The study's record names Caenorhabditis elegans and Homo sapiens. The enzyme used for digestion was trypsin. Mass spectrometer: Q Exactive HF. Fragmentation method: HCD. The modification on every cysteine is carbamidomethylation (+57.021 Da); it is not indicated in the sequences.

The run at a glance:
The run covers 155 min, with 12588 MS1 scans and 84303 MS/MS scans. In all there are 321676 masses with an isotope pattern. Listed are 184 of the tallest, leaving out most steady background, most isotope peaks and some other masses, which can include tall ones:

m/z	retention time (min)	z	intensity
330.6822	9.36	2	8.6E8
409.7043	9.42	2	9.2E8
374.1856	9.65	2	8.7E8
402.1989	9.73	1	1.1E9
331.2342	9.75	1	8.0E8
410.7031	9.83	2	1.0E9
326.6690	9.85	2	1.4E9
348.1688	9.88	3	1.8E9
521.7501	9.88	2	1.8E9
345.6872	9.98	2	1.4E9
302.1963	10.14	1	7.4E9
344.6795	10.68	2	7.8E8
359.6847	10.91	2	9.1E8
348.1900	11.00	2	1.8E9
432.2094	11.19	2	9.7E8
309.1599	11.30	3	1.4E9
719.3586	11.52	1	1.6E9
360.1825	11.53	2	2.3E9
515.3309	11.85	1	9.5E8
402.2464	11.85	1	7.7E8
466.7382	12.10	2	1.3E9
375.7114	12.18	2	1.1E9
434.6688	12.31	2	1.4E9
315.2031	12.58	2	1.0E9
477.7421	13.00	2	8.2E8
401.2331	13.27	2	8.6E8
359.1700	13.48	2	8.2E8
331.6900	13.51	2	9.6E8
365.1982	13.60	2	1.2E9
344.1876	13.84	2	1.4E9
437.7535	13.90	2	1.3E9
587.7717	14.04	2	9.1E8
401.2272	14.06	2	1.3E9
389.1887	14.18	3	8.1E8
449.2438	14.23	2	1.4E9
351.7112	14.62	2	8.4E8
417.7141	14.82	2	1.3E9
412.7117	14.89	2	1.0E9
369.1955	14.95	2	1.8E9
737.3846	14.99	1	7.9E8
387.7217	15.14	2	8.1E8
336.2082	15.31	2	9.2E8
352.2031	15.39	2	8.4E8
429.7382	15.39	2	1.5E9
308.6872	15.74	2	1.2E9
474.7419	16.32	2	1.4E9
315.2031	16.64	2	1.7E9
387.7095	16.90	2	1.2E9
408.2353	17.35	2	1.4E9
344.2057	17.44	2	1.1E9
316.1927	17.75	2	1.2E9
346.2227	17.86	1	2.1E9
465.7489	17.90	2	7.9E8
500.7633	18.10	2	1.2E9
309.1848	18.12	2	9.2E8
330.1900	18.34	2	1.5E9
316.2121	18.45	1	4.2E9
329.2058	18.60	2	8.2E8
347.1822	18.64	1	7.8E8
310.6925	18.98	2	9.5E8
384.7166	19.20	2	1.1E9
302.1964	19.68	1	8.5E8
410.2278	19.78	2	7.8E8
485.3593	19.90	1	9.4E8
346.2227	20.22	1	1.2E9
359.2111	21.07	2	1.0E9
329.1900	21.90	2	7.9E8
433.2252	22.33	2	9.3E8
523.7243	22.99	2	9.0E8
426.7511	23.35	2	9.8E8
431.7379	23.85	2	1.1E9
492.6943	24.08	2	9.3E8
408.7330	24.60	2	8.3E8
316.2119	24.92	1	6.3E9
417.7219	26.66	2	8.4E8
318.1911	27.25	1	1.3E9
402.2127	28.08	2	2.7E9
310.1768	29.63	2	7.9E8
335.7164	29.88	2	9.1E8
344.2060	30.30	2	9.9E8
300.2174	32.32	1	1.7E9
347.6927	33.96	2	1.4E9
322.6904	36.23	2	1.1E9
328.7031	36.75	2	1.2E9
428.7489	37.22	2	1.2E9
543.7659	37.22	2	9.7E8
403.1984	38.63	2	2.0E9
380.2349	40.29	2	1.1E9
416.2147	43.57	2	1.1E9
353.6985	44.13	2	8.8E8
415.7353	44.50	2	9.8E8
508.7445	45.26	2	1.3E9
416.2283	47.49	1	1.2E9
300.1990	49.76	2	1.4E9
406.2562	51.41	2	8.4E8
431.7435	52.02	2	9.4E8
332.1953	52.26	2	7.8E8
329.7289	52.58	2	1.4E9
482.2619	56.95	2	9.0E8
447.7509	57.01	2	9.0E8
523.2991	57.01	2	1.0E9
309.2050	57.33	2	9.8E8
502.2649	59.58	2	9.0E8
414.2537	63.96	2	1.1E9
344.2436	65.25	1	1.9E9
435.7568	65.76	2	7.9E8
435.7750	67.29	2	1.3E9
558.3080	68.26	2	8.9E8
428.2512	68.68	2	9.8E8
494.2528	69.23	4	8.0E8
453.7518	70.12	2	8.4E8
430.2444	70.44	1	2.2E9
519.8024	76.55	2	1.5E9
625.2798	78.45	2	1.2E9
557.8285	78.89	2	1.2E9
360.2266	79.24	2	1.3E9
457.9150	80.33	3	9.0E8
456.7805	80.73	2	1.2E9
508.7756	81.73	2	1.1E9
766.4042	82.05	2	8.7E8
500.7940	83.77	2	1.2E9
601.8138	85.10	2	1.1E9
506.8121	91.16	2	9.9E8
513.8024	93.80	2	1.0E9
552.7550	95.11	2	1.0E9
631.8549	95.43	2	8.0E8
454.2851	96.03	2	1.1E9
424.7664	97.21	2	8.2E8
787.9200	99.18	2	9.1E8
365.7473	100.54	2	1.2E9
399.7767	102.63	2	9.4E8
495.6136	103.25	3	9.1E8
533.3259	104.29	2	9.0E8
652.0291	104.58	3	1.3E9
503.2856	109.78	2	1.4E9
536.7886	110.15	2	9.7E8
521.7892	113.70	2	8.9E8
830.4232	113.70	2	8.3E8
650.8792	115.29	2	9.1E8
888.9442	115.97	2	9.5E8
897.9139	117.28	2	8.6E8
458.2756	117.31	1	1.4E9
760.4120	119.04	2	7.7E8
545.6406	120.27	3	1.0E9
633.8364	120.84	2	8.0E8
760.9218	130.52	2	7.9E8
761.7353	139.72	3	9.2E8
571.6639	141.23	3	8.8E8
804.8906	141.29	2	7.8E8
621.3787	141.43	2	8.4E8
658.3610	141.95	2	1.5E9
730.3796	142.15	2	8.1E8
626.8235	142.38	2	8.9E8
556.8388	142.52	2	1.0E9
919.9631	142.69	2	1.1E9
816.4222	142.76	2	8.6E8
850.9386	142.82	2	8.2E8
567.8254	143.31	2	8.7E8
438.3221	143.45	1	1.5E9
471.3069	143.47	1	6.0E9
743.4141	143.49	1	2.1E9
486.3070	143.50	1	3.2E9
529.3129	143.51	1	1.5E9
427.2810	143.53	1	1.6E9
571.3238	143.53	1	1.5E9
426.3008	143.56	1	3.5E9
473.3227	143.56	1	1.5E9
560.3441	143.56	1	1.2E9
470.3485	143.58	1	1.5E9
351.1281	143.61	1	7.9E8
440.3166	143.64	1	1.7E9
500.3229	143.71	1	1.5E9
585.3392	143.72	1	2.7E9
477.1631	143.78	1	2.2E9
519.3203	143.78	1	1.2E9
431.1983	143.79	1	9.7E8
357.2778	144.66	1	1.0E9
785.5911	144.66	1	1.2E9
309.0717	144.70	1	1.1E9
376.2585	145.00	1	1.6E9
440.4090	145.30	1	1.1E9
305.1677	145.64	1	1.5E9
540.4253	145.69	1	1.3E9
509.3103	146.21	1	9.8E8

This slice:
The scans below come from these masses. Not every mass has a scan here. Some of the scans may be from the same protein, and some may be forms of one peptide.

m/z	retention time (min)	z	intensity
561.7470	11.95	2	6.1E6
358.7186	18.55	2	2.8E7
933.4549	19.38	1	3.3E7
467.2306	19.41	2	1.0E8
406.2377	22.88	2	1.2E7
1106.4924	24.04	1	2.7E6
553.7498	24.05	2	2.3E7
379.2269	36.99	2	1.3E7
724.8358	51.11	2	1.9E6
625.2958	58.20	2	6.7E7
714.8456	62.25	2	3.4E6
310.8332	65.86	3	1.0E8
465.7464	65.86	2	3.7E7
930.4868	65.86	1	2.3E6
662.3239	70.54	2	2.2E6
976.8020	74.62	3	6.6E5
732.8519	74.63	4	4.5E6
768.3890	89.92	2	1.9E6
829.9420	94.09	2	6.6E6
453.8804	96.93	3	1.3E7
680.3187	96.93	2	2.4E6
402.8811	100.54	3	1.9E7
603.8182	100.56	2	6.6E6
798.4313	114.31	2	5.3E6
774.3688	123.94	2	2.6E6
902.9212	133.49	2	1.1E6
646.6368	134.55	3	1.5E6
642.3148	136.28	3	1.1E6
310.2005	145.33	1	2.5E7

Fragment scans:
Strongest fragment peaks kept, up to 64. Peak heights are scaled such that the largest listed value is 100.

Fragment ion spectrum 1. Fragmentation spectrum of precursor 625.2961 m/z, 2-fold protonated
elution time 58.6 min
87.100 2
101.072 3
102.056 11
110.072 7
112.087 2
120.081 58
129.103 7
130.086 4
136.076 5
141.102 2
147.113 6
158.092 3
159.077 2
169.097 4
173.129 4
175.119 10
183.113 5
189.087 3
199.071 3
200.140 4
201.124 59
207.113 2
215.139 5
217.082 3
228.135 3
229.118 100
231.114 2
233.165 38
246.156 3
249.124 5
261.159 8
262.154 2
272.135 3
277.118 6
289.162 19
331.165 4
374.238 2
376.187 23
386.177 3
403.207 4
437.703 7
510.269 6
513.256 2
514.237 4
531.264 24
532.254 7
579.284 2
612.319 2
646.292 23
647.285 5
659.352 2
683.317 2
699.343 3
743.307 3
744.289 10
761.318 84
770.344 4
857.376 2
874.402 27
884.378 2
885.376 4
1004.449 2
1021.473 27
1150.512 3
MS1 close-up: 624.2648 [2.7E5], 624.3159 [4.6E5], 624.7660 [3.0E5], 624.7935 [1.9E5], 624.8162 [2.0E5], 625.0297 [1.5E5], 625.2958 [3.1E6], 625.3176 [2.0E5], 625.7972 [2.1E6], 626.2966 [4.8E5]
Labelled peaks: none made
Rank 1: no reliable match

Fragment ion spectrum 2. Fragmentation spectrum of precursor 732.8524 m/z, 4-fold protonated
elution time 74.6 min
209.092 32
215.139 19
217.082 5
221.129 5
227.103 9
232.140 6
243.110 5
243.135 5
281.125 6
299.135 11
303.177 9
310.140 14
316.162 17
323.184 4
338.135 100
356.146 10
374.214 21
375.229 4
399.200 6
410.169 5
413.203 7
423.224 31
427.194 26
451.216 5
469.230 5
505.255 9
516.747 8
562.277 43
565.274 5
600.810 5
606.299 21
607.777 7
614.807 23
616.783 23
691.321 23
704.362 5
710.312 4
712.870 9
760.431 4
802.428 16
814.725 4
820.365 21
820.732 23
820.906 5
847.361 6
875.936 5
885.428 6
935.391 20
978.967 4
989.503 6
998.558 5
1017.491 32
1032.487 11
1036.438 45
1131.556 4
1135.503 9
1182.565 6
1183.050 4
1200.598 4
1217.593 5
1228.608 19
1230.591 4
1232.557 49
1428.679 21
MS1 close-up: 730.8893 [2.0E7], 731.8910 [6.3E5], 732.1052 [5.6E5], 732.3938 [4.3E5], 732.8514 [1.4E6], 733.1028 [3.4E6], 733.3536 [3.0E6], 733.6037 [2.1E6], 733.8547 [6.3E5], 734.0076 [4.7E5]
Labelled peaks:
y2	232.140
y3	303.177
y4	374.214
y5	505.255
y6	562.277
y7	691.321
y8	820.365
y9	935.391
y10	1036.438
y11	1135.503
y12	1232.557
y12 2+	616.783
y14	1428.679
y17 2+	875.936
y20 2+	1017.491
y24 2+	1230.591
y24 3+	820.732
b2	227.103
b3	356.146
b4	469.230
y12-H2O 2+	607.777
b2-H2O	209.092
b3-H2O	338.135
b4-H2O	451.216
int. EI-CO	215.139
int. TD	217.082
int. NQ	243.110
int. EI	243.135
int. PSN-H2O	281.125
int. PSN	299.135
int. HGK	323.184
int. PVTD	413.203
int. PSNQ	427.194
int. PGEHGK	606.299
Rank 1: EPEIPSNQPGEHGKPVPVTDEEGMAAGR [99%]
Source protein: Probable N-acetylgalactosaminyltransferase 7 (gly-7, O61397)

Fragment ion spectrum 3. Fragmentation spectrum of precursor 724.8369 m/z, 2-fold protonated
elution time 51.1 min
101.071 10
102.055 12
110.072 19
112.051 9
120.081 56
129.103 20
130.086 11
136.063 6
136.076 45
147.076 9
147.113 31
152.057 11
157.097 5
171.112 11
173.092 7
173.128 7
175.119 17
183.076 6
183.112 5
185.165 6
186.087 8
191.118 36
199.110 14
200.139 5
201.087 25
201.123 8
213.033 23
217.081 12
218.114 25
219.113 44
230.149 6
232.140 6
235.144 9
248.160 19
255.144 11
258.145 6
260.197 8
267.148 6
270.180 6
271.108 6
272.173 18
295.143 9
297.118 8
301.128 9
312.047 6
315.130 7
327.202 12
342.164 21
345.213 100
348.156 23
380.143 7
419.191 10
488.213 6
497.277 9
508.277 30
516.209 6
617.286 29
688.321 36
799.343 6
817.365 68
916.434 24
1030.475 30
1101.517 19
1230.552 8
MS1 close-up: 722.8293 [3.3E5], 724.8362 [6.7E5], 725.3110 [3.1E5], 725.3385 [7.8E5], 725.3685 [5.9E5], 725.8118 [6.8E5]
Labelled peaks:
y1	175.119
y2	272.173
y5	617.286
y6	688.321
y7	817.365
y8	916.434
y9	1030.475
y10	1101.517
y11	1230.552
b2	219.113
b3	348.156
b4	419.191
y2-NH3	255.144
b5-NH3	516.209
a2	191.118
int. AE-CO	173.092
int. AE-H2O	183.076
int. AN	186.087
int. AE	201.087
int. EAN-H2O	297.118
int. EAN	315.130
imm(Q)	101.071
imm(E)	102.055
imm(F)	120.081
Rank 1: FAEANVEAGQCPR [99%]
Source protein: Transmembrane protein (CELE_F13D12.5, Q19393)

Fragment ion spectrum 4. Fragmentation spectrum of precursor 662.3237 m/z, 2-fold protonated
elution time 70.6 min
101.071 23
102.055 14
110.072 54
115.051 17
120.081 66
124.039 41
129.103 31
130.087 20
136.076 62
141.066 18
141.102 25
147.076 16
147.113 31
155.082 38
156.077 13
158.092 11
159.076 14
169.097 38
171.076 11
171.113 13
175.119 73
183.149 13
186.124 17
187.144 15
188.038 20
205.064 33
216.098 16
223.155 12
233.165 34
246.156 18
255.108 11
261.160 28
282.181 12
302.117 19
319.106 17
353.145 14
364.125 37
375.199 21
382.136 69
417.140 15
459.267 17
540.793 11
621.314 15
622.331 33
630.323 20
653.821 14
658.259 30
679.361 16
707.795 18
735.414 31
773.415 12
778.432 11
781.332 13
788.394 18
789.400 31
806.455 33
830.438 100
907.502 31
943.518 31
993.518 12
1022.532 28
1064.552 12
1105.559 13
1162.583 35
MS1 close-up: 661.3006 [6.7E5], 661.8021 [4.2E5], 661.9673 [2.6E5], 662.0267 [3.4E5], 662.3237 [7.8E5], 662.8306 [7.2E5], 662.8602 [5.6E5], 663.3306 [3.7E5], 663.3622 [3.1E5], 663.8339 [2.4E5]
Labelled peaks:
y1	175.119
y4	459.267
y5	622.331
y6	735.414
y7	806.455
y8	907.502
y9	1022.532
b2	155.082
b3	302.117
b4	417.140
y1-NH3	158.092
y10-CH4SO	1105.559
y11-CH4SO	1162.583
b4-CH4SO	353.145
precursor-CH4SO 2+	630.323
imm(Y)	136.076
Rank 1: PGM[Oxidation]DTALYNAVR [55%]; P[Oxidation]GMDTALYNAVR [40%]
The fragments leave the site open.
Source protein: Probable N-acetylgalactosaminyltransferase 8 (gly-8, O45293)

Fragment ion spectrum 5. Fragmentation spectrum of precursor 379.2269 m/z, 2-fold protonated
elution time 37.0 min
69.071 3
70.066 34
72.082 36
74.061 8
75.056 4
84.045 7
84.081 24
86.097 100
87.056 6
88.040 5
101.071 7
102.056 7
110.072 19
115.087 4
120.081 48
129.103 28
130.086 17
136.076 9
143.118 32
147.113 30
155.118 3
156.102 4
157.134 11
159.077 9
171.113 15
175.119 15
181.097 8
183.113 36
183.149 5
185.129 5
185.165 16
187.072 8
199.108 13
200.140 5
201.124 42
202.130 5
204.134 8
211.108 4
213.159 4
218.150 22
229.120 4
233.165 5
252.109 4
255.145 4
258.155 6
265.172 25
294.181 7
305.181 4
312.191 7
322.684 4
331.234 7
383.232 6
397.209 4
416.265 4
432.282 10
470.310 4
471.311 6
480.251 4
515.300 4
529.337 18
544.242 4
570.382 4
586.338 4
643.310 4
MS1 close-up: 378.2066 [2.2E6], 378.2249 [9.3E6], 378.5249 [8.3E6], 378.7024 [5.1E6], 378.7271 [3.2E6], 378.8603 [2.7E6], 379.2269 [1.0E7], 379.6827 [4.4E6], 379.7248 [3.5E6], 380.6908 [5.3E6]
Labelled peaks:
y1	147.113
y2	218.150
y3	331.234
y4	432.282
y5	529.337
y5 2+	265.172
b2	229.120
y1-H2O	129.103
y1-NH3	130.086
y2-H2O	200.140
b2-H2O	211.108
a1	102.056
a2	201.124
int. IA-CO	157.134
int. PT-CO	171.113
int. PT-H2O	181.097
int. IA	185.129
int. PT	199.108
int. PTI-H2O	294.181
int. PTI	312.191
int. PTIA	383.232
imm(P)	70.066
imm(V)	72.082
imm(T)	74.061
imm(E-H2O)	84.045
imm(K-NH3)	84.081
imm(L/I)	86.097
Rank 1: EVPTIAK [85%]

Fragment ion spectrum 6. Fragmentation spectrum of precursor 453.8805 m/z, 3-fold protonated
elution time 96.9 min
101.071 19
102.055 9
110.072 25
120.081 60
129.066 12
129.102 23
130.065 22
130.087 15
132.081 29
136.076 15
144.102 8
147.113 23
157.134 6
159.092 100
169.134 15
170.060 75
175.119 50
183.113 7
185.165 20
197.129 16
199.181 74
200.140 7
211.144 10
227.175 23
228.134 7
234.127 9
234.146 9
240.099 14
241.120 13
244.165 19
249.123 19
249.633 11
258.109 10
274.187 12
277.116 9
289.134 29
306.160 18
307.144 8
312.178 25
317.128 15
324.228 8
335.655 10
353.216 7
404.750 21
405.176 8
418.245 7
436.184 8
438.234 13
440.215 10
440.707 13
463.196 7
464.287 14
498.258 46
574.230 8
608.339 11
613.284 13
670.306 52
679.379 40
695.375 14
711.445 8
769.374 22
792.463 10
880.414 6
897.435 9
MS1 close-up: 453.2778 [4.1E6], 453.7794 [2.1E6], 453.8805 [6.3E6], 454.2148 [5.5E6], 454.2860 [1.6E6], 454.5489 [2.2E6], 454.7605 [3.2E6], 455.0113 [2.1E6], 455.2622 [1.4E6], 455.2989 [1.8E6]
Labelled peaks:
y1	175.119
y2	312.178
y3	498.258
y3 2+	249.633
y4	613.284
y4 2+	307.144
y5	670.306
y5 2+	335.655
y6	769.374
y7	897.435
b3	463.196
y3-NH3 2+	241.120
y7-NH3	880.414
y7-H2O 2+	440.215
y7-NH3 2+	440.707
b4-NH3	574.230
a2	306.160
int. QV-CO	200.140
int. QV	228.134
int. EQ-H2O	240.099
int. FE-CO	249.123
int. EQ	258.109
int. FE	277.116
int. FEQ	405.176
imm(Q)	101.071
imm(E)	102.055
imm(H)	110.072
imm(F)	120.081
imm(W)	159.092
Rank 1: WFEQVGDWHR [99%]
Source protein: Prostaglandin E synthase 2 (pges-2, Q21925)
Probably mixed in: ILAGLGFSK, 2+, precursor 453.28. Ions: y1 147.113, b2 227.175, y2 234.146, y4 438.234, y6 608.339, y7 679.379, y8 792.463

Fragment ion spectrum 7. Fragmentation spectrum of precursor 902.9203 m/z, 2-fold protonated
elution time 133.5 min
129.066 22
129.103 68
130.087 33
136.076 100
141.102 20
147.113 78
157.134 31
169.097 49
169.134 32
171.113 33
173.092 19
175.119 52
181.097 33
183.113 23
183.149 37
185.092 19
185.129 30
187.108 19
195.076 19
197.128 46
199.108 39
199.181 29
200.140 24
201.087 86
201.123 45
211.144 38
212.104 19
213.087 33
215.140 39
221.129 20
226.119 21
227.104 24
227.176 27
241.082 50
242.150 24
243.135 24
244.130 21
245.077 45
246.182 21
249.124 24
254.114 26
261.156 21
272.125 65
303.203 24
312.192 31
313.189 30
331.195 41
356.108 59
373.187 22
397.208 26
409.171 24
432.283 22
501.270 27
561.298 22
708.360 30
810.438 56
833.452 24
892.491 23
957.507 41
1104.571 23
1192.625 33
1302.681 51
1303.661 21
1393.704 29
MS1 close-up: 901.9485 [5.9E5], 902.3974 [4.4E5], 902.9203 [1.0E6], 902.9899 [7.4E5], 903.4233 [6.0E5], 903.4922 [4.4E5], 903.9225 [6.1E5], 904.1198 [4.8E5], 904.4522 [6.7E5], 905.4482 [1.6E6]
Labelled peaks:
y1	147.113
y2	246.182
y4	432.283
y8	810.438
y9	957.507
y10	1104.571
y12	1302.681
y1-H2O	129.103
y1-NH3	130.087
y8-NH3 2+	397.208
b2-H2O	241.082
b3-H2O	356.108
int. SAYS	409.171
imm(Y)	136.076
Rank 1: EEDEPTFFGSAYSVVK [90%]
Source protein: dTDP-D-glucose 4,6-dehydratase (rml-4, Q17556)

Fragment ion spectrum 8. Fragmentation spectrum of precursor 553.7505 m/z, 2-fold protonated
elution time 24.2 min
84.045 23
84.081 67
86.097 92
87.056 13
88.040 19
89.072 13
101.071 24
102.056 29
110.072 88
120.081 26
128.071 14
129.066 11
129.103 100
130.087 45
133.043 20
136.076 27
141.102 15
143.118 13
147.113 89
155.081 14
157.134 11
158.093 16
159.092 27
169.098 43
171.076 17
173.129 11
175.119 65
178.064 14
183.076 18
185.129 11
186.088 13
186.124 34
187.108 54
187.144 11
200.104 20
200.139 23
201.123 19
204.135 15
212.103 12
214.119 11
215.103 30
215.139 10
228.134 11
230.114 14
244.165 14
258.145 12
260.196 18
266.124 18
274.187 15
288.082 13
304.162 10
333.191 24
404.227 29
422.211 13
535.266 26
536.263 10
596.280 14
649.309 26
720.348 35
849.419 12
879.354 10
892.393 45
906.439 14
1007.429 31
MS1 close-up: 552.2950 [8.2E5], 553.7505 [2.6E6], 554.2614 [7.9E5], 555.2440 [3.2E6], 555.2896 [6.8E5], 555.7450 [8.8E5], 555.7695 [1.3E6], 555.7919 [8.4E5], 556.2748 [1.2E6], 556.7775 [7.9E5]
Labelled peaks:
y1	175.119
y3	333.191
y4	404.227
y5	535.266
y6	649.309
y7	720.348
y9	892.393
y10	1007.429
b2	215.103
y1-NH3	158.093
a2	187.108
int. ASA-H2O	212.103
int. ASA	230.114
int. DGD	288.082
imm(N)	87.056
imm(D)	88.040
Rank 1: VDGDANMASAR [99%]
Source protein: Prostaglandin E synthase 2 (pges-2, Q21925)

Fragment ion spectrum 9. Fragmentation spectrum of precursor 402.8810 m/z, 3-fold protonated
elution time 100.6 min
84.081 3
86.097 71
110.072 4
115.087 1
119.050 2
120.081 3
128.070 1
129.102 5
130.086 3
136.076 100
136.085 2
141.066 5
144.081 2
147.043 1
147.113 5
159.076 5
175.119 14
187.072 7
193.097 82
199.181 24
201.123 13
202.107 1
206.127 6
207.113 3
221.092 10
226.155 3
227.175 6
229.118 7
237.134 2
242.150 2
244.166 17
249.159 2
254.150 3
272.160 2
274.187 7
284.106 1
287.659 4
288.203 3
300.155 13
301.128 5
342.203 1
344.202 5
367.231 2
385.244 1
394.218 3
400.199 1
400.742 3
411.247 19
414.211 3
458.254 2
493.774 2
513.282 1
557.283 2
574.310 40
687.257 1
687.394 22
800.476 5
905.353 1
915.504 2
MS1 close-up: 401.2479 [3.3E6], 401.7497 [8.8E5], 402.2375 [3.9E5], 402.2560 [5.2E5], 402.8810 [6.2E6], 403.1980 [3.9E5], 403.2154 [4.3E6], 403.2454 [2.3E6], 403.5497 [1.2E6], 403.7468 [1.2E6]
Labelled peaks:
y1	175.119
y2	274.187
y3	411.247
y3 2+	206.127
y4	574.310
y4 2+	287.659
y5	687.394
y5 2+	344.202
y6	800.476
y6 2+	400.742
y7	915.504
y7 2+	458.254
y8 2+	493.774
b2	221.092
y3-NH3	394.218
y4-NH3	557.283
a2	193.097
int. AD-CO	159.076
int. AD	187.072
int. LL-CO	199.181
int. DL-CO	201.123
int. LL	227.175
int. DL	229.118
int. HV	237.134
int. ADL	300.155
int. YH	301.128
int. DLL	342.203
int. YHV	400.199
int. LYH	414.211
int. LYHV	513.282
imm(L/I)	86.097
imm(H)	110.072
imm(Y)	136.076
Rank 1: GYADLLYHVR [99%]
Source protein: Isoleucine--tRNA ligase, cytoplasmic (iars-1, Q21926)

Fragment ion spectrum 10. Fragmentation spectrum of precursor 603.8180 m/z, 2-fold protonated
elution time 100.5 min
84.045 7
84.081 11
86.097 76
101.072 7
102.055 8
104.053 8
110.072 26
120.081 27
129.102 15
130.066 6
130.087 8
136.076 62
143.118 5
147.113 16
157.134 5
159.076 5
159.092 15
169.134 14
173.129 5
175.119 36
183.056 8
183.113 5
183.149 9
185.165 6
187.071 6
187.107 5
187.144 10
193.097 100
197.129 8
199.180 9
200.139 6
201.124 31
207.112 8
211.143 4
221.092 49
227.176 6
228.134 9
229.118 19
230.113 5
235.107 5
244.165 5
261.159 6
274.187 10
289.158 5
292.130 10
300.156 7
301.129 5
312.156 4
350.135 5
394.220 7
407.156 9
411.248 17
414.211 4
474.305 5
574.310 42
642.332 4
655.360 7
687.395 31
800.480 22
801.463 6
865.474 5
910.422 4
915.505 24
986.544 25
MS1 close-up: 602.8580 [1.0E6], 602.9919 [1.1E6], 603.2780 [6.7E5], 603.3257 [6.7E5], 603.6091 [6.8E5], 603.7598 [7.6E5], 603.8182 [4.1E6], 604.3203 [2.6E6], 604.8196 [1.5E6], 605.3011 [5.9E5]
Same neutral mass as scan 9, at another charge and at about the same time. The peaks in common include scan 9's b2, y1, y2, y3, y4, y5, y6 and y7.
Labelled peaks:
y1	175.119
y2	274.187
y3	411.248
y4	574.310
y5	687.395
y6	800.480
y7	915.505
y8	986.544
b2	221.092
b3	292.130
b4	407.156
y3-NH3	394.220
a2	193.097
int. AD-CO	159.076
int. AD	187.071
int. LL-CO	199.180
int. DL-CO	201.124
int. YA-CO	207.112
int. LL	227.176
int. DL	229.118
int. YA	235.107
int. ADL	300.156
int. YH	301.129
int. YAD	350.135
int. LYH	414.211
imm(L/I)	86.097
imm(H)	110.072
imm(Y)	136.076
Rank 1: GYADLLYHVR [99%]
Source protein: Isoleucine--tRNA ligase, cytoplasmic (iars-1, Q21926)

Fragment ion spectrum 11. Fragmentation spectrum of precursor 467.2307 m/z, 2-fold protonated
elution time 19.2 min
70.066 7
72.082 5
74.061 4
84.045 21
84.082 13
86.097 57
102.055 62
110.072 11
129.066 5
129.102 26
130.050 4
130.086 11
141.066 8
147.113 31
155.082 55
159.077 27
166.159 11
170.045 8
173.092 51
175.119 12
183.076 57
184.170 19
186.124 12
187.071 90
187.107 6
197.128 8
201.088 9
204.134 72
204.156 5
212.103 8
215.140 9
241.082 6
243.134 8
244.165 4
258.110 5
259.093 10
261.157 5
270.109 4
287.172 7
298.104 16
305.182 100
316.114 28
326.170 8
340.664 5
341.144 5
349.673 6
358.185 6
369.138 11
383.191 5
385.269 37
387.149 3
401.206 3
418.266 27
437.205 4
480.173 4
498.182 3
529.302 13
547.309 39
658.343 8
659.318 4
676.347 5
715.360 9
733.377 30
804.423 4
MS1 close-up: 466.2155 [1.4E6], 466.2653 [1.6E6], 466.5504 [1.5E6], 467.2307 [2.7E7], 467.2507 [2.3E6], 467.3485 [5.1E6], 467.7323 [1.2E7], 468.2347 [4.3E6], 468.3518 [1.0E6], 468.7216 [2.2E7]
Labelled peaks:
y1	147.113
y2	204.134
y3	305.182
y4	418.266
y5	547.309
y6	676.347
y7	733.377
y8	804.423
b2	201.088
b3	258.110
b4	387.149
y1-H2O	129.102
y1-NH3	130.086
y2-H2O	186.124
y2-NH3	187.107
y3-H2O	287.172
y5-H2O	529.302
y6-H2O	658.343
y6-NH3	659.318
y7-H2O	715.360
y7-H2O 2+	358.185
b2-H2O	183.076
b4-H2O	369.138
b5-H2O	498.182
a1	102.055
a2	173.092
int. AG	129.066
int. TG-H2O	141.066
int. TG	159.077
int. GE	187.071
int. IT-H2O	197.128
int. IT	215.140
int. EE-H2O	241.082
int. EI	243.134
int. EE	259.093
int. GEE-H2O	298.104
int. GEE	316.114
int. EITG	401.206
imm(T)	74.061
imm(E-H2O)	84.045
imm(K-NH3)	84.082
imm(L/I)	86.097
Rank 1: EAGEEITGK [99%]
Source protein: MS Related Protein (nssp-41, Q9N3X4)

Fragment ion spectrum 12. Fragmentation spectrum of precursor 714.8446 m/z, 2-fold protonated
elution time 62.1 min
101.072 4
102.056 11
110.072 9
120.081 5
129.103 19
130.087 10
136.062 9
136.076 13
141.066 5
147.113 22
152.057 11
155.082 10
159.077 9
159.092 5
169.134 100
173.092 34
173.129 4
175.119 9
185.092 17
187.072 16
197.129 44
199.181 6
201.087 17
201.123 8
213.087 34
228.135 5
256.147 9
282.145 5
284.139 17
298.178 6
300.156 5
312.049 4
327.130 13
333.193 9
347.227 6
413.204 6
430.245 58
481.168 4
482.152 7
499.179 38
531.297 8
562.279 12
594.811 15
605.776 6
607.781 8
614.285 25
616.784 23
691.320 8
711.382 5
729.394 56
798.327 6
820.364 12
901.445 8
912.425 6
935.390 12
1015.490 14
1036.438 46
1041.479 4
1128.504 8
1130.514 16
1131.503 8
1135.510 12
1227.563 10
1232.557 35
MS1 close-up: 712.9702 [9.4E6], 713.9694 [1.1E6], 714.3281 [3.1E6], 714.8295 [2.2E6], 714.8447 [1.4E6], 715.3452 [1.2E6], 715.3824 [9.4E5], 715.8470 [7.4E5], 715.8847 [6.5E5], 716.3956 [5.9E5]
Compared with scan 2, this peptide measures about 1499.71 Da lighter. Recurring here: scan 2's y6, y7, y8, y9, y10, y11, y12 and y12 2+.
Labelled peaks:
y1	175.119
y6	562.279
y7	691.320
y8	820.364
y9	935.390
y10	1036.438
y11	1135.510
y12	1232.557
y12 2+	616.784
b2	197.129
y12-H2O 2+	607.781
a2	169.134
int. PVT	298.178
int. PVTD	413.204
imm(E)	102.056
Rank 1: PVPVTDEEGMAAGR [99%]
Source protein: Probable N-acetylgalactosaminyltransferase 7 (gly-7, O61397)

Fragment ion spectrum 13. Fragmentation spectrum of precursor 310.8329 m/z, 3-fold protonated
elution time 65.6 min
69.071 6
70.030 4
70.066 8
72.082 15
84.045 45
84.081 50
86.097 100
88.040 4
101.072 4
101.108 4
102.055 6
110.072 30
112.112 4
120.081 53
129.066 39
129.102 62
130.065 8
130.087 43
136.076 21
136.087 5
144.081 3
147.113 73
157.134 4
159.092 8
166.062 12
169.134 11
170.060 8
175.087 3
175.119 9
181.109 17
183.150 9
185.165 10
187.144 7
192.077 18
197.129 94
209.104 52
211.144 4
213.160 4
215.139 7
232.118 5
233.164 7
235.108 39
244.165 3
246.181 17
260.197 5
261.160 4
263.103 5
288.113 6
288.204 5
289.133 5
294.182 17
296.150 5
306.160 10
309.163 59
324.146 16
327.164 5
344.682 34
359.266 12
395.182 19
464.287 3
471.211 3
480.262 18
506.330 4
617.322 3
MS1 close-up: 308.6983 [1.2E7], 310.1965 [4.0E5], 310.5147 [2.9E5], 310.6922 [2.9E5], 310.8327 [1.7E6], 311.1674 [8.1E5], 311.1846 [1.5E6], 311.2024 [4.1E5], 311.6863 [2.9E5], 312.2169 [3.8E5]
Labelled peaks:
y1	147.113
y2	294.182
y3	480.262
y4	617.322
y4 2+	309.163
y5 2+	344.682
y1-H2O	129.102
y1-NH3	130.087
y3-NH3 2+	232.118
a1	102.055
a2	215.139
int. AHW	395.182
int. HWF	471.211
imm(E-H2O)	84.045
imm(K-NH3)	84.081
imm(L/I)	86.097
imm(K)	101.108
imm(H)	110.072
imm(F)	120.081
imm(W)	159.092
Rank 1: EIAHWFK [99%]
Source protein: Nucleoside diphosphate kinase (ndk-1, Q93576)

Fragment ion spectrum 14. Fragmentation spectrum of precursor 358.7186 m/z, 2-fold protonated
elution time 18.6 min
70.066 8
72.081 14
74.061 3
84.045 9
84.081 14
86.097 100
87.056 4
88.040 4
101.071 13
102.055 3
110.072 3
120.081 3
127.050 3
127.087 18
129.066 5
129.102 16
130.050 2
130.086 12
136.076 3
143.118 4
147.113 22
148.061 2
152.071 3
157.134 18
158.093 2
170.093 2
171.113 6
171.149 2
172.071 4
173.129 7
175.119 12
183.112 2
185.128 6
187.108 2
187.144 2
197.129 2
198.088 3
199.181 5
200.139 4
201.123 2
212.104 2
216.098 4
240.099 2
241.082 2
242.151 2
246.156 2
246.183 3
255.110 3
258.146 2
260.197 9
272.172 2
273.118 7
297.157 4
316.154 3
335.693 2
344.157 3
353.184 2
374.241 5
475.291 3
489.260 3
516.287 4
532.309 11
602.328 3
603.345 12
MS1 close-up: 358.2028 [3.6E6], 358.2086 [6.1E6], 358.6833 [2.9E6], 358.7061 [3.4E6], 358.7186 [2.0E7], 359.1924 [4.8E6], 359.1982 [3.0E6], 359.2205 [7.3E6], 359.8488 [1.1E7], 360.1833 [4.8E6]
Labelled peaks:
y1	147.113
y2	260.197
y4	475.291
y5	532.309
y6	603.345
b2	185.128
b3	242.151
y1-H2O	129.102
y1-NH3	130.086
y5-NH3 2+	258.146
a2	157.134
int. AG	129.066
int. SQ-H2O	198.088
int. SQ	216.098
int. GSQ-H2O	255.110
int. GSQ	273.118
int. AGSQ	344.157
imm(Q-NH3)	84.045
imm(K-NH3)	84.081
imm(L/I)	86.097
imm(Q)	101.071
Rank 1: LAGSQLK [75%]
Source protein: Isoleucine--tRNA ligase, cytoplasmic (iars-1, Q21926), if the peptide is right

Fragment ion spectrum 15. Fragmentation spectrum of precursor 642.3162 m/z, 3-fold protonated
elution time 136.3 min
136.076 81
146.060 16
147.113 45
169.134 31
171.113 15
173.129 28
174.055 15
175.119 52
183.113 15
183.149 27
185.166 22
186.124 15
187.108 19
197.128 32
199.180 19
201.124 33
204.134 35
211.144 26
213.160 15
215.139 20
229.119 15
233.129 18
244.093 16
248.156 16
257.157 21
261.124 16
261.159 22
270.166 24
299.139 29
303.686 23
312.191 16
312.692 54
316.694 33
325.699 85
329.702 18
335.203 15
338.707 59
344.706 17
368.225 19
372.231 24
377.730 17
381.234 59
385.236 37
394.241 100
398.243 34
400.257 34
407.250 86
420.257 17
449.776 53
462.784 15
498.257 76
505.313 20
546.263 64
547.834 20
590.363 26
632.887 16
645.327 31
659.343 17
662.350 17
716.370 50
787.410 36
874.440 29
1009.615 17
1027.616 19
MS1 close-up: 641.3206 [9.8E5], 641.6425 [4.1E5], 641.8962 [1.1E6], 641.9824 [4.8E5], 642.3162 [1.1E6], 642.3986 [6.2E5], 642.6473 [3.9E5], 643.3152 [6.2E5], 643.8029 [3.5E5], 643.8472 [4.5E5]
Labelled peaks: none made
Rank 1: unidentified

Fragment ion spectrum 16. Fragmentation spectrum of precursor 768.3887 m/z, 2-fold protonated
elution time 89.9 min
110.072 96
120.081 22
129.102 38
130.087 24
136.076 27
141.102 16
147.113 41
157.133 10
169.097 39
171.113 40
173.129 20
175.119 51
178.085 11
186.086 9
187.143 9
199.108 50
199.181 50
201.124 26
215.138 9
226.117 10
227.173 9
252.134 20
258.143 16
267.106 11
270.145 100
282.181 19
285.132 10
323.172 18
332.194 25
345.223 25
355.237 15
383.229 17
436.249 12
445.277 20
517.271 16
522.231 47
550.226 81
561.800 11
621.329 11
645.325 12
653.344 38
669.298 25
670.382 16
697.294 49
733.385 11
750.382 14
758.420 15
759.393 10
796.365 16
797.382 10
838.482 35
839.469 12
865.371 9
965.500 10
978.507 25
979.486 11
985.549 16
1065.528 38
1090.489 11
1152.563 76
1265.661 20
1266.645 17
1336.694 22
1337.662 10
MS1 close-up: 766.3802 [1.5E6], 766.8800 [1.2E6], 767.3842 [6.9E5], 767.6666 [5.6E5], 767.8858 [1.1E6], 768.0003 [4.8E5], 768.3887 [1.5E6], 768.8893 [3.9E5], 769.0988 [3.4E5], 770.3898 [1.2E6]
Labelled peaks:
y1	175.119
y3	345.223
y5	517.271
y6	645.325
y7	758.420
y9	978.507
y10	1065.528
y11	1152.563
y12	1265.661
y13	1336.694
b2	199.108
b3	270.145
b4	383.229
b3-H2O	252.134
a2	171.113
a4	355.237
precursor-NH3 2+	759.393
int. PAL	282.181
imm(Y)	136.076
Rank 1: TPALSSGYLQGDVAR via the M+1 peak [90%]
Source protein: Uncharacterized protein R09E10.5 (R09E10.5, Q21874)

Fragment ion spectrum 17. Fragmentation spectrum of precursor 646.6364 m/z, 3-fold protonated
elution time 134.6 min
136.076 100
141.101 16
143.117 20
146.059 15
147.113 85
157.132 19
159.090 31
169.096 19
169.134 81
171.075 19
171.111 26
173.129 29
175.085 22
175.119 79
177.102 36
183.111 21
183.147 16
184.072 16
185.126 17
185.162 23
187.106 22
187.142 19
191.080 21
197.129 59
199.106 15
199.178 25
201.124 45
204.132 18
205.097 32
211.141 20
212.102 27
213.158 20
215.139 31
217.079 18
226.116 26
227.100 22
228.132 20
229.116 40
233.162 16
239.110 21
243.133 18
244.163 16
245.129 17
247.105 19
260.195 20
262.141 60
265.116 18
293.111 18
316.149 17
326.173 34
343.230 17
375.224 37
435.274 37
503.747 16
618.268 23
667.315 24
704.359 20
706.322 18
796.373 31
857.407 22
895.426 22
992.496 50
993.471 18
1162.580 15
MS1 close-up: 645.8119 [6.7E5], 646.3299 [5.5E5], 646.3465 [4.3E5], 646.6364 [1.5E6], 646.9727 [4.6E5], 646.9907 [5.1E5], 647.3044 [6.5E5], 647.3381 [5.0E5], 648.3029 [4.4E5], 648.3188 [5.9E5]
Labelled peaks:
y1	147.113
y2	262.141
y3	375.224
y6	796.373
y8	992.496
b2	205.097
a2	177.102
int. PVE	326.173
imm(Y)	136.076
imm(W)	159.090
Rank 1: FGW[Dioxidation]DTHGLPVEYEIDK [85%]
Source protein: Isoleucine--tRNA ligase, cytoplasmic (iars-1, Q21926)

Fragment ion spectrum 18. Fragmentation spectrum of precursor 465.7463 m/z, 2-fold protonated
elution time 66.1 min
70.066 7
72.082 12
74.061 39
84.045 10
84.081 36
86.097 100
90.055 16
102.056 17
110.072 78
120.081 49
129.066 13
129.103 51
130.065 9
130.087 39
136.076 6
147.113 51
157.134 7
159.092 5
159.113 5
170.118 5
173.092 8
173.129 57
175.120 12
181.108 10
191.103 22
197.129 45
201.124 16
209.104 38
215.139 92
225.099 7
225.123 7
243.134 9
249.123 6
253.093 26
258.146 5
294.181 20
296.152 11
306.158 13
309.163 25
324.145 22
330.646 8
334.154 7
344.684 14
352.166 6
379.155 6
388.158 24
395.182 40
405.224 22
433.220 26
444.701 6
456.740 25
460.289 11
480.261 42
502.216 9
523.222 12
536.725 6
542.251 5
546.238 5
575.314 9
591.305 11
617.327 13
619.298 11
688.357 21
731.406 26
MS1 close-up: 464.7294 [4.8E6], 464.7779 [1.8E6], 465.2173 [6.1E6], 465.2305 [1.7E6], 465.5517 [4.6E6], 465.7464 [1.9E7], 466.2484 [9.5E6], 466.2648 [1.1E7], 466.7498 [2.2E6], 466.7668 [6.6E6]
Same neutral mass as scan 13, in a different charge state and at about the same time. The peaks in common include scan 13's y1, y2, y3, y4 2+ and y5 2+.
Labelled peaks:
y1	147.113
y2	294.181
y3	480.261
y4 2+	309.163
y5	688.357
y5 2+	344.684
b2	243.134
y1-H2O	129.103
y1-NH3	130.087
b2-H2O	225.123
b4-H2O	433.220
b5-H2O	619.298
a1	102.056
a2	215.139
precursor-H2O 2+	456.740
int. AH-CO	181.108
int. AH	209.104
int. HW-CO	296.152
int. WF-CO	306.158
int. HW	324.145
int. WF	334.154
int. AHW	395.182
int. AHWF	542.251
imm(E-H2O)	84.045
imm(K-NH3)	84.081
imm(L/I)	86.097
imm(H)	110.072
imm(F)	120.081
imm(W)	159.092
Rank 1: EIAHWFK [99%]
Source protein: Nucleoside diphosphate kinase (ndk-1, Q93576)

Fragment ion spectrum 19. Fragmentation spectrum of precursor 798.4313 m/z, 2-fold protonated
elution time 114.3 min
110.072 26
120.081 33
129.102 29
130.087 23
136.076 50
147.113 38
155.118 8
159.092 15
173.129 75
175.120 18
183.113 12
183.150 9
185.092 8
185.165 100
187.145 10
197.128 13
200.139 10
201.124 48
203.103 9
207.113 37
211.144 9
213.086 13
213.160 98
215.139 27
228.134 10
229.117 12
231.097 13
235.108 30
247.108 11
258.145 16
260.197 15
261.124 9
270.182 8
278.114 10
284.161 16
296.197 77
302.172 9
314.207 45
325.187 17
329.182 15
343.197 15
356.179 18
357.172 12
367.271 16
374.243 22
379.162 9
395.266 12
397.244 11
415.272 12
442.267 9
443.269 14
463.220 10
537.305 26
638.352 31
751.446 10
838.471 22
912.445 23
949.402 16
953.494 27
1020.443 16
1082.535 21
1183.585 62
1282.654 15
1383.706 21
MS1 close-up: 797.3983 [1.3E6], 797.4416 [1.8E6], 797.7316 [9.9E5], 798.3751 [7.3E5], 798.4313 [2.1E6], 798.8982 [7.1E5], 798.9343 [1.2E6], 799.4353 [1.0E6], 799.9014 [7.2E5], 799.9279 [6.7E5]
Labelled peaks:
y1	147.113
y2	260.197
y3	374.243
y4	537.305
y5	638.352
y7	838.471
y8	953.494
y9	1082.535
y10	1183.585
y11	1282.654
y12	1383.706
b2	213.160
b3	314.207
y1-H2O	129.102
y1-NH3	130.087
b3-H2O	296.197
b4-H2O	395.266
a2	185.165
int. TV-CO	173.129
int. TV-H2O	183.113
int. LT-CO	187.145
int. LT-H2O	197.128
int. NI-CO	200.139
int. TV	201.124
int. TE-CO	203.103
int. TE-H2O	213.086
int. LT	215.139
int. NI	228.134
int. TE	231.097
int. YN	278.114
int. TVT-H2O	284.161
int. TVT	302.172
int. TYN	379.162
imm(Y)	136.076
Rank 1: VLTVTEDSLTYNIK [99%]
Source protein: Transmembrane protein (CELE_F13D12.5, Q19393)

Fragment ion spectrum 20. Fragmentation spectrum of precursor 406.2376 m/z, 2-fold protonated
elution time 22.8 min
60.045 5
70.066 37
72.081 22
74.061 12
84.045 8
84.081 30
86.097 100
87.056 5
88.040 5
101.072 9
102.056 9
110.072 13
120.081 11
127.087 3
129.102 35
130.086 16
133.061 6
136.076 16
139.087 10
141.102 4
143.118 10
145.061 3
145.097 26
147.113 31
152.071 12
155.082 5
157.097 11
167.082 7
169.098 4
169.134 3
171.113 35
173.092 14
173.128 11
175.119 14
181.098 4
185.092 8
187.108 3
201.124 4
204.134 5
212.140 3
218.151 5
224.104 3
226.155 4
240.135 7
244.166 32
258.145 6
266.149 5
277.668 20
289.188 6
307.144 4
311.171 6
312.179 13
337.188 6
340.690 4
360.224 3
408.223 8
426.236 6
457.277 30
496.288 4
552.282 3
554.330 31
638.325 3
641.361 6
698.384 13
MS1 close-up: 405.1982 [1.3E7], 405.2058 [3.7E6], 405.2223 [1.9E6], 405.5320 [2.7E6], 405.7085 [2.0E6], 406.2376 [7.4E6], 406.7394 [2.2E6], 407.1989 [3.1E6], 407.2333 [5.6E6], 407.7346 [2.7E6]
Labelled peaks:
y1	147.113
y2	218.151
y3	289.188
y4	360.224
y5	457.277
y6	554.330
y6 2+	277.668
y7	641.361
y8	698.384
b2	171.113
b3	258.145
y1-H2O	129.102
y1-NH3	130.086
y2-NH3	201.124
y7-H2O 2+	312.179
y8-H2O 2+	340.690
b3-H2O	240.135
b4-H2O	337.188
a2	143.118
int. PA-CO	141.102
int. GS	145.061
int. SP-CO	157.097
int. SP-H2O	167.082
int. PA	169.098
int. SP	185.092
int. PPA	266.149
int. PAAA	311.171
int. PPAAA	408.223
imm(S)	60.045
imm(P)	70.066
imm(K-NH3)	84.081
imm(L/I)	86.097
Rank 1: LGSPPAAAK [99%]
Source protein: Isoleucine--tRNA ligase, cytoplasmic (iars-1, Q21926)

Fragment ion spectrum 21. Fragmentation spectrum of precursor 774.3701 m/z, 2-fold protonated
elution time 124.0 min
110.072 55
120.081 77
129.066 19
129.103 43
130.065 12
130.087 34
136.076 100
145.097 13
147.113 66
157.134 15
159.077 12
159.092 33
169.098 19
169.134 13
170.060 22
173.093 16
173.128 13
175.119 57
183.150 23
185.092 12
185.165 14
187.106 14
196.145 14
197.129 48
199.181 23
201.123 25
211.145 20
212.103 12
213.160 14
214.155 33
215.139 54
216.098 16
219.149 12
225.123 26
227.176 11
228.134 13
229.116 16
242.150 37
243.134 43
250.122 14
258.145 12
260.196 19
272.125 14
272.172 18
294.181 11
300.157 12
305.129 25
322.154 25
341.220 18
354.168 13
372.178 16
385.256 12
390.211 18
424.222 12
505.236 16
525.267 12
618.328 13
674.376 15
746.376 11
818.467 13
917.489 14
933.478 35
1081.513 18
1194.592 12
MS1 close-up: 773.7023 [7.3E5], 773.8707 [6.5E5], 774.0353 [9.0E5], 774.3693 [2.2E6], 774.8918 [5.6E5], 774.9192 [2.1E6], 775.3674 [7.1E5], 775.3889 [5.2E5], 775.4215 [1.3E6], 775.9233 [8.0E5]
Labelled peaks: none made
Rank 1: unknown

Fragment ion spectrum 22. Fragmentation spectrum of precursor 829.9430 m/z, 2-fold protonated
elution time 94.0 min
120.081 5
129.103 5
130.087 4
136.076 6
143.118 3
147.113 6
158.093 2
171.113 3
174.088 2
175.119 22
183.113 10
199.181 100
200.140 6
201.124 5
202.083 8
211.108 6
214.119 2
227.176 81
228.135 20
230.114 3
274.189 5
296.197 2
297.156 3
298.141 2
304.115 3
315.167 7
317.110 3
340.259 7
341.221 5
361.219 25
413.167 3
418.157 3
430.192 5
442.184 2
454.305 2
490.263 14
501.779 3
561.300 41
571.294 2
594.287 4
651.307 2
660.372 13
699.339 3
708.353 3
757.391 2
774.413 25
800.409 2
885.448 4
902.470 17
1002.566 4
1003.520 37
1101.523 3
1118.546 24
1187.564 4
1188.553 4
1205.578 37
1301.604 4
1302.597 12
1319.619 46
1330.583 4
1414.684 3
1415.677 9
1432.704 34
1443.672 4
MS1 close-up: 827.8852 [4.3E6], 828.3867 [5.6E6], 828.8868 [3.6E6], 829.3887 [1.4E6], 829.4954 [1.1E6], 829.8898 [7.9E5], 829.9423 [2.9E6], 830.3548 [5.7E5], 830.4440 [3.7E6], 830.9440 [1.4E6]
Labelled peaks:
y1	175.119
y2	274.189
y3	361.219
y4	490.263
y5	561.300
y6	660.372
y7	774.413
y8	902.470
y9	1003.520
y10	1118.546
y11	1205.578
y12	1319.619
y13	1432.704
b2	227.176
b3	340.259
b4	454.305
y1-NH3	158.093
y7-NH3	757.391
y8-NH3	885.448
y10-NH3	1101.523
y11-H2O	1187.564
y11-NH3	1188.553
y11-H2O 2+	594.287
y12-H2O	1301.604
y12-NH3	1302.597
y12-H2O 2+	651.307
y13-H2O	1414.684
y13-NH3	1415.677
a2	199.181
int. VA-CO	143.118
int. VA	171.113
int. NS-CO	174.088
int. LN-CO	200.140
int. NS	202.083
int. NV	214.119
int. LN	228.135
int. TQ	230.114
int. LNS-H2O	297.156
int. SDT	304.115
int. LNS	315.167
int. NSD	317.110
int. ILN	341.221
int. NSDT	418.157
int. LNSD	430.192
Rank 1: LILNSDTQNVAESVR [99%]
Source protein: dTDP-D-glucose 4,6-dehydratase (rml-4, Q17556)

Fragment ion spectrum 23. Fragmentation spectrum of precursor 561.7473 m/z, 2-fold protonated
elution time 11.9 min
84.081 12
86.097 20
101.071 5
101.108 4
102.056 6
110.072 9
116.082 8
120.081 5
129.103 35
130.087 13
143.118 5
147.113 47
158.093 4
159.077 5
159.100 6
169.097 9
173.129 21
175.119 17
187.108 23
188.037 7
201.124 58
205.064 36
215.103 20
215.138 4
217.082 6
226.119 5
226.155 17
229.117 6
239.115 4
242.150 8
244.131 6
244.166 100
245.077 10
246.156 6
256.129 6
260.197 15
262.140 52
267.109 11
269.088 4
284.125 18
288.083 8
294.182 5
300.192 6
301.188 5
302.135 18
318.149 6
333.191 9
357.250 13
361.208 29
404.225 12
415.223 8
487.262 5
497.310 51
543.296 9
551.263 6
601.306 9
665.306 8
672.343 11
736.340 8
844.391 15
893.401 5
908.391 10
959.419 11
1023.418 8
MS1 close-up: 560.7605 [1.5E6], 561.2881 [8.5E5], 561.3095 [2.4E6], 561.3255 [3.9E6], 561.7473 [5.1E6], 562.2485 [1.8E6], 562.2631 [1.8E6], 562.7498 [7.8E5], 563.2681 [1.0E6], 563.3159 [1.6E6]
Against scan 8, this peptide measures about 15.99 Da heavier. The peaks in common include that scan's b2, y1, y3 and y4. Shifted by that mass: scan 8's y5 to 551.263, y6 to 665.306, y7 to 736.340, y9 to 908.391, y10 to 1023.418.
Labelled peaks:
y1	175.119
y2	246.156
y3	333.191
y4	404.225
y5	551.263
y6	665.306
y7	736.340
y9	908.391
y10	1023.418
b2	215.103
y1-NH3	158.093
y5-CH4SO	487.262
y6-CH4SO	601.306
y7-CH4SO	672.343
y9-CH4SO	844.391
y10-CH4SO	959.419
a2	187.108
a3	244.131
Rank 1: VDGDANM[Oxidation]ASAR [90%]
Source protein: Prostaglandin E synthase 2 (pges-2, Q21925)

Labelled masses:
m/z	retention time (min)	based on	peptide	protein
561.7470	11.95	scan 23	VDGDANM[Oxidation]ASAR	pges-2
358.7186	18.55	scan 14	LAGSQLK (uncertain)	iars-1, if the peptide is right
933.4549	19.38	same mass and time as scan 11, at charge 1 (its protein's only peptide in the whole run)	EAGEEITGK	nssp-41 (rests on one peptide)
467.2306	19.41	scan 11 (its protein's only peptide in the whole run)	EAGEEITGK	nssp-41 (rests on one peptide)
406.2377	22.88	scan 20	LGSPPAAAK	iars-1
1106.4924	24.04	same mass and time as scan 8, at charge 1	VDGDANMASAR	pges-2
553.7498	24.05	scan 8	VDGDANMASAR	pges-2
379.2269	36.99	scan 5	EVPTIAK	-
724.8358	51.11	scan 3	FAEANVEAGQCPR	Transmembrane protein (Q19393)
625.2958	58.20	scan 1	not assigned	-
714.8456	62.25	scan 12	PVPVTDEEGMAAGR	gly-7
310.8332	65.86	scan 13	EIAHWFK	ndk-1
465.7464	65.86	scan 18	EIAHWFK	ndk-1
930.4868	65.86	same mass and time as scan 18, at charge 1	EIAHWFK	ndk-1
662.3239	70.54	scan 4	PGM[Oxidation]DTALYNAVR (site uncertain)	gly-8
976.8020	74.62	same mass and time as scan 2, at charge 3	EPEIPSNQPGEHGKPVPVTDEEGMAAGR	gly-7
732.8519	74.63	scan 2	EPEIPSNQPGEHGKPVPVTDEEGMAAGR	gly-7
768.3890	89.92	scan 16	TPALSSGYLQGDVAR via the M+1 peak	R09E10.5
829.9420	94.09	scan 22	LILNSDTQNVAESVR	rml-4
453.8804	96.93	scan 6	WFEQVGDWHR	pges-2
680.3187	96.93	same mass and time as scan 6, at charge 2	WFEQVGDWHR	pges-2
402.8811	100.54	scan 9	GYADLLYHVR	iars-1
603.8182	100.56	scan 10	GYADLLYHVR	iars-1
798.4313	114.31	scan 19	VLTVTEDSLTYNIK	Transmembrane protein (Q19393)
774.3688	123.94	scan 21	not assigned	-
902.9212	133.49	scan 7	EEDEPTFFGSAYSVVK	rml-4
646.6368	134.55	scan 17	FGW[Dioxidation]DTHGLPVEYEIDK	iars-1
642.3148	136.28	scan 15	not assigned	-
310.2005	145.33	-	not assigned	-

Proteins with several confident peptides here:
- Scans 2 and 12: 2 peptides of Probable N-acetylgalactosaminyltransferase 7 (gly-7, O61397). These scans cover residues 89-116 of its 601 residues.
- Scans 3 and 19: 2 peptides of Transmembrane protein (CELE_F13D12.5, Q19393). These scans cover residues 47-59 and 90-103 of its 421 residues.
- Scans 6, 8 and 23: 2 peptides of Prostaglandin E synthase 2 (pges-2, Q21925). These scans cover residues 178-188 and 222-231 of its 347 residues.
- Scans 7 and 22: 2 peptides of dTDP-D-glucose 4,6-dehydratase (rml-4, Q17556). These scans cover residues 40-54 and 462-477 of its 631 residues.
- Scans 9, 10, 17 and 20: 3 peptides of Isoleucine--tRNA ligase, cytoplasmic (iars-1, Q21926). These scans cover residues 85-100, 1035-1043 and 1094-1103 of its 1141 residues. Scan 14 may belong here too.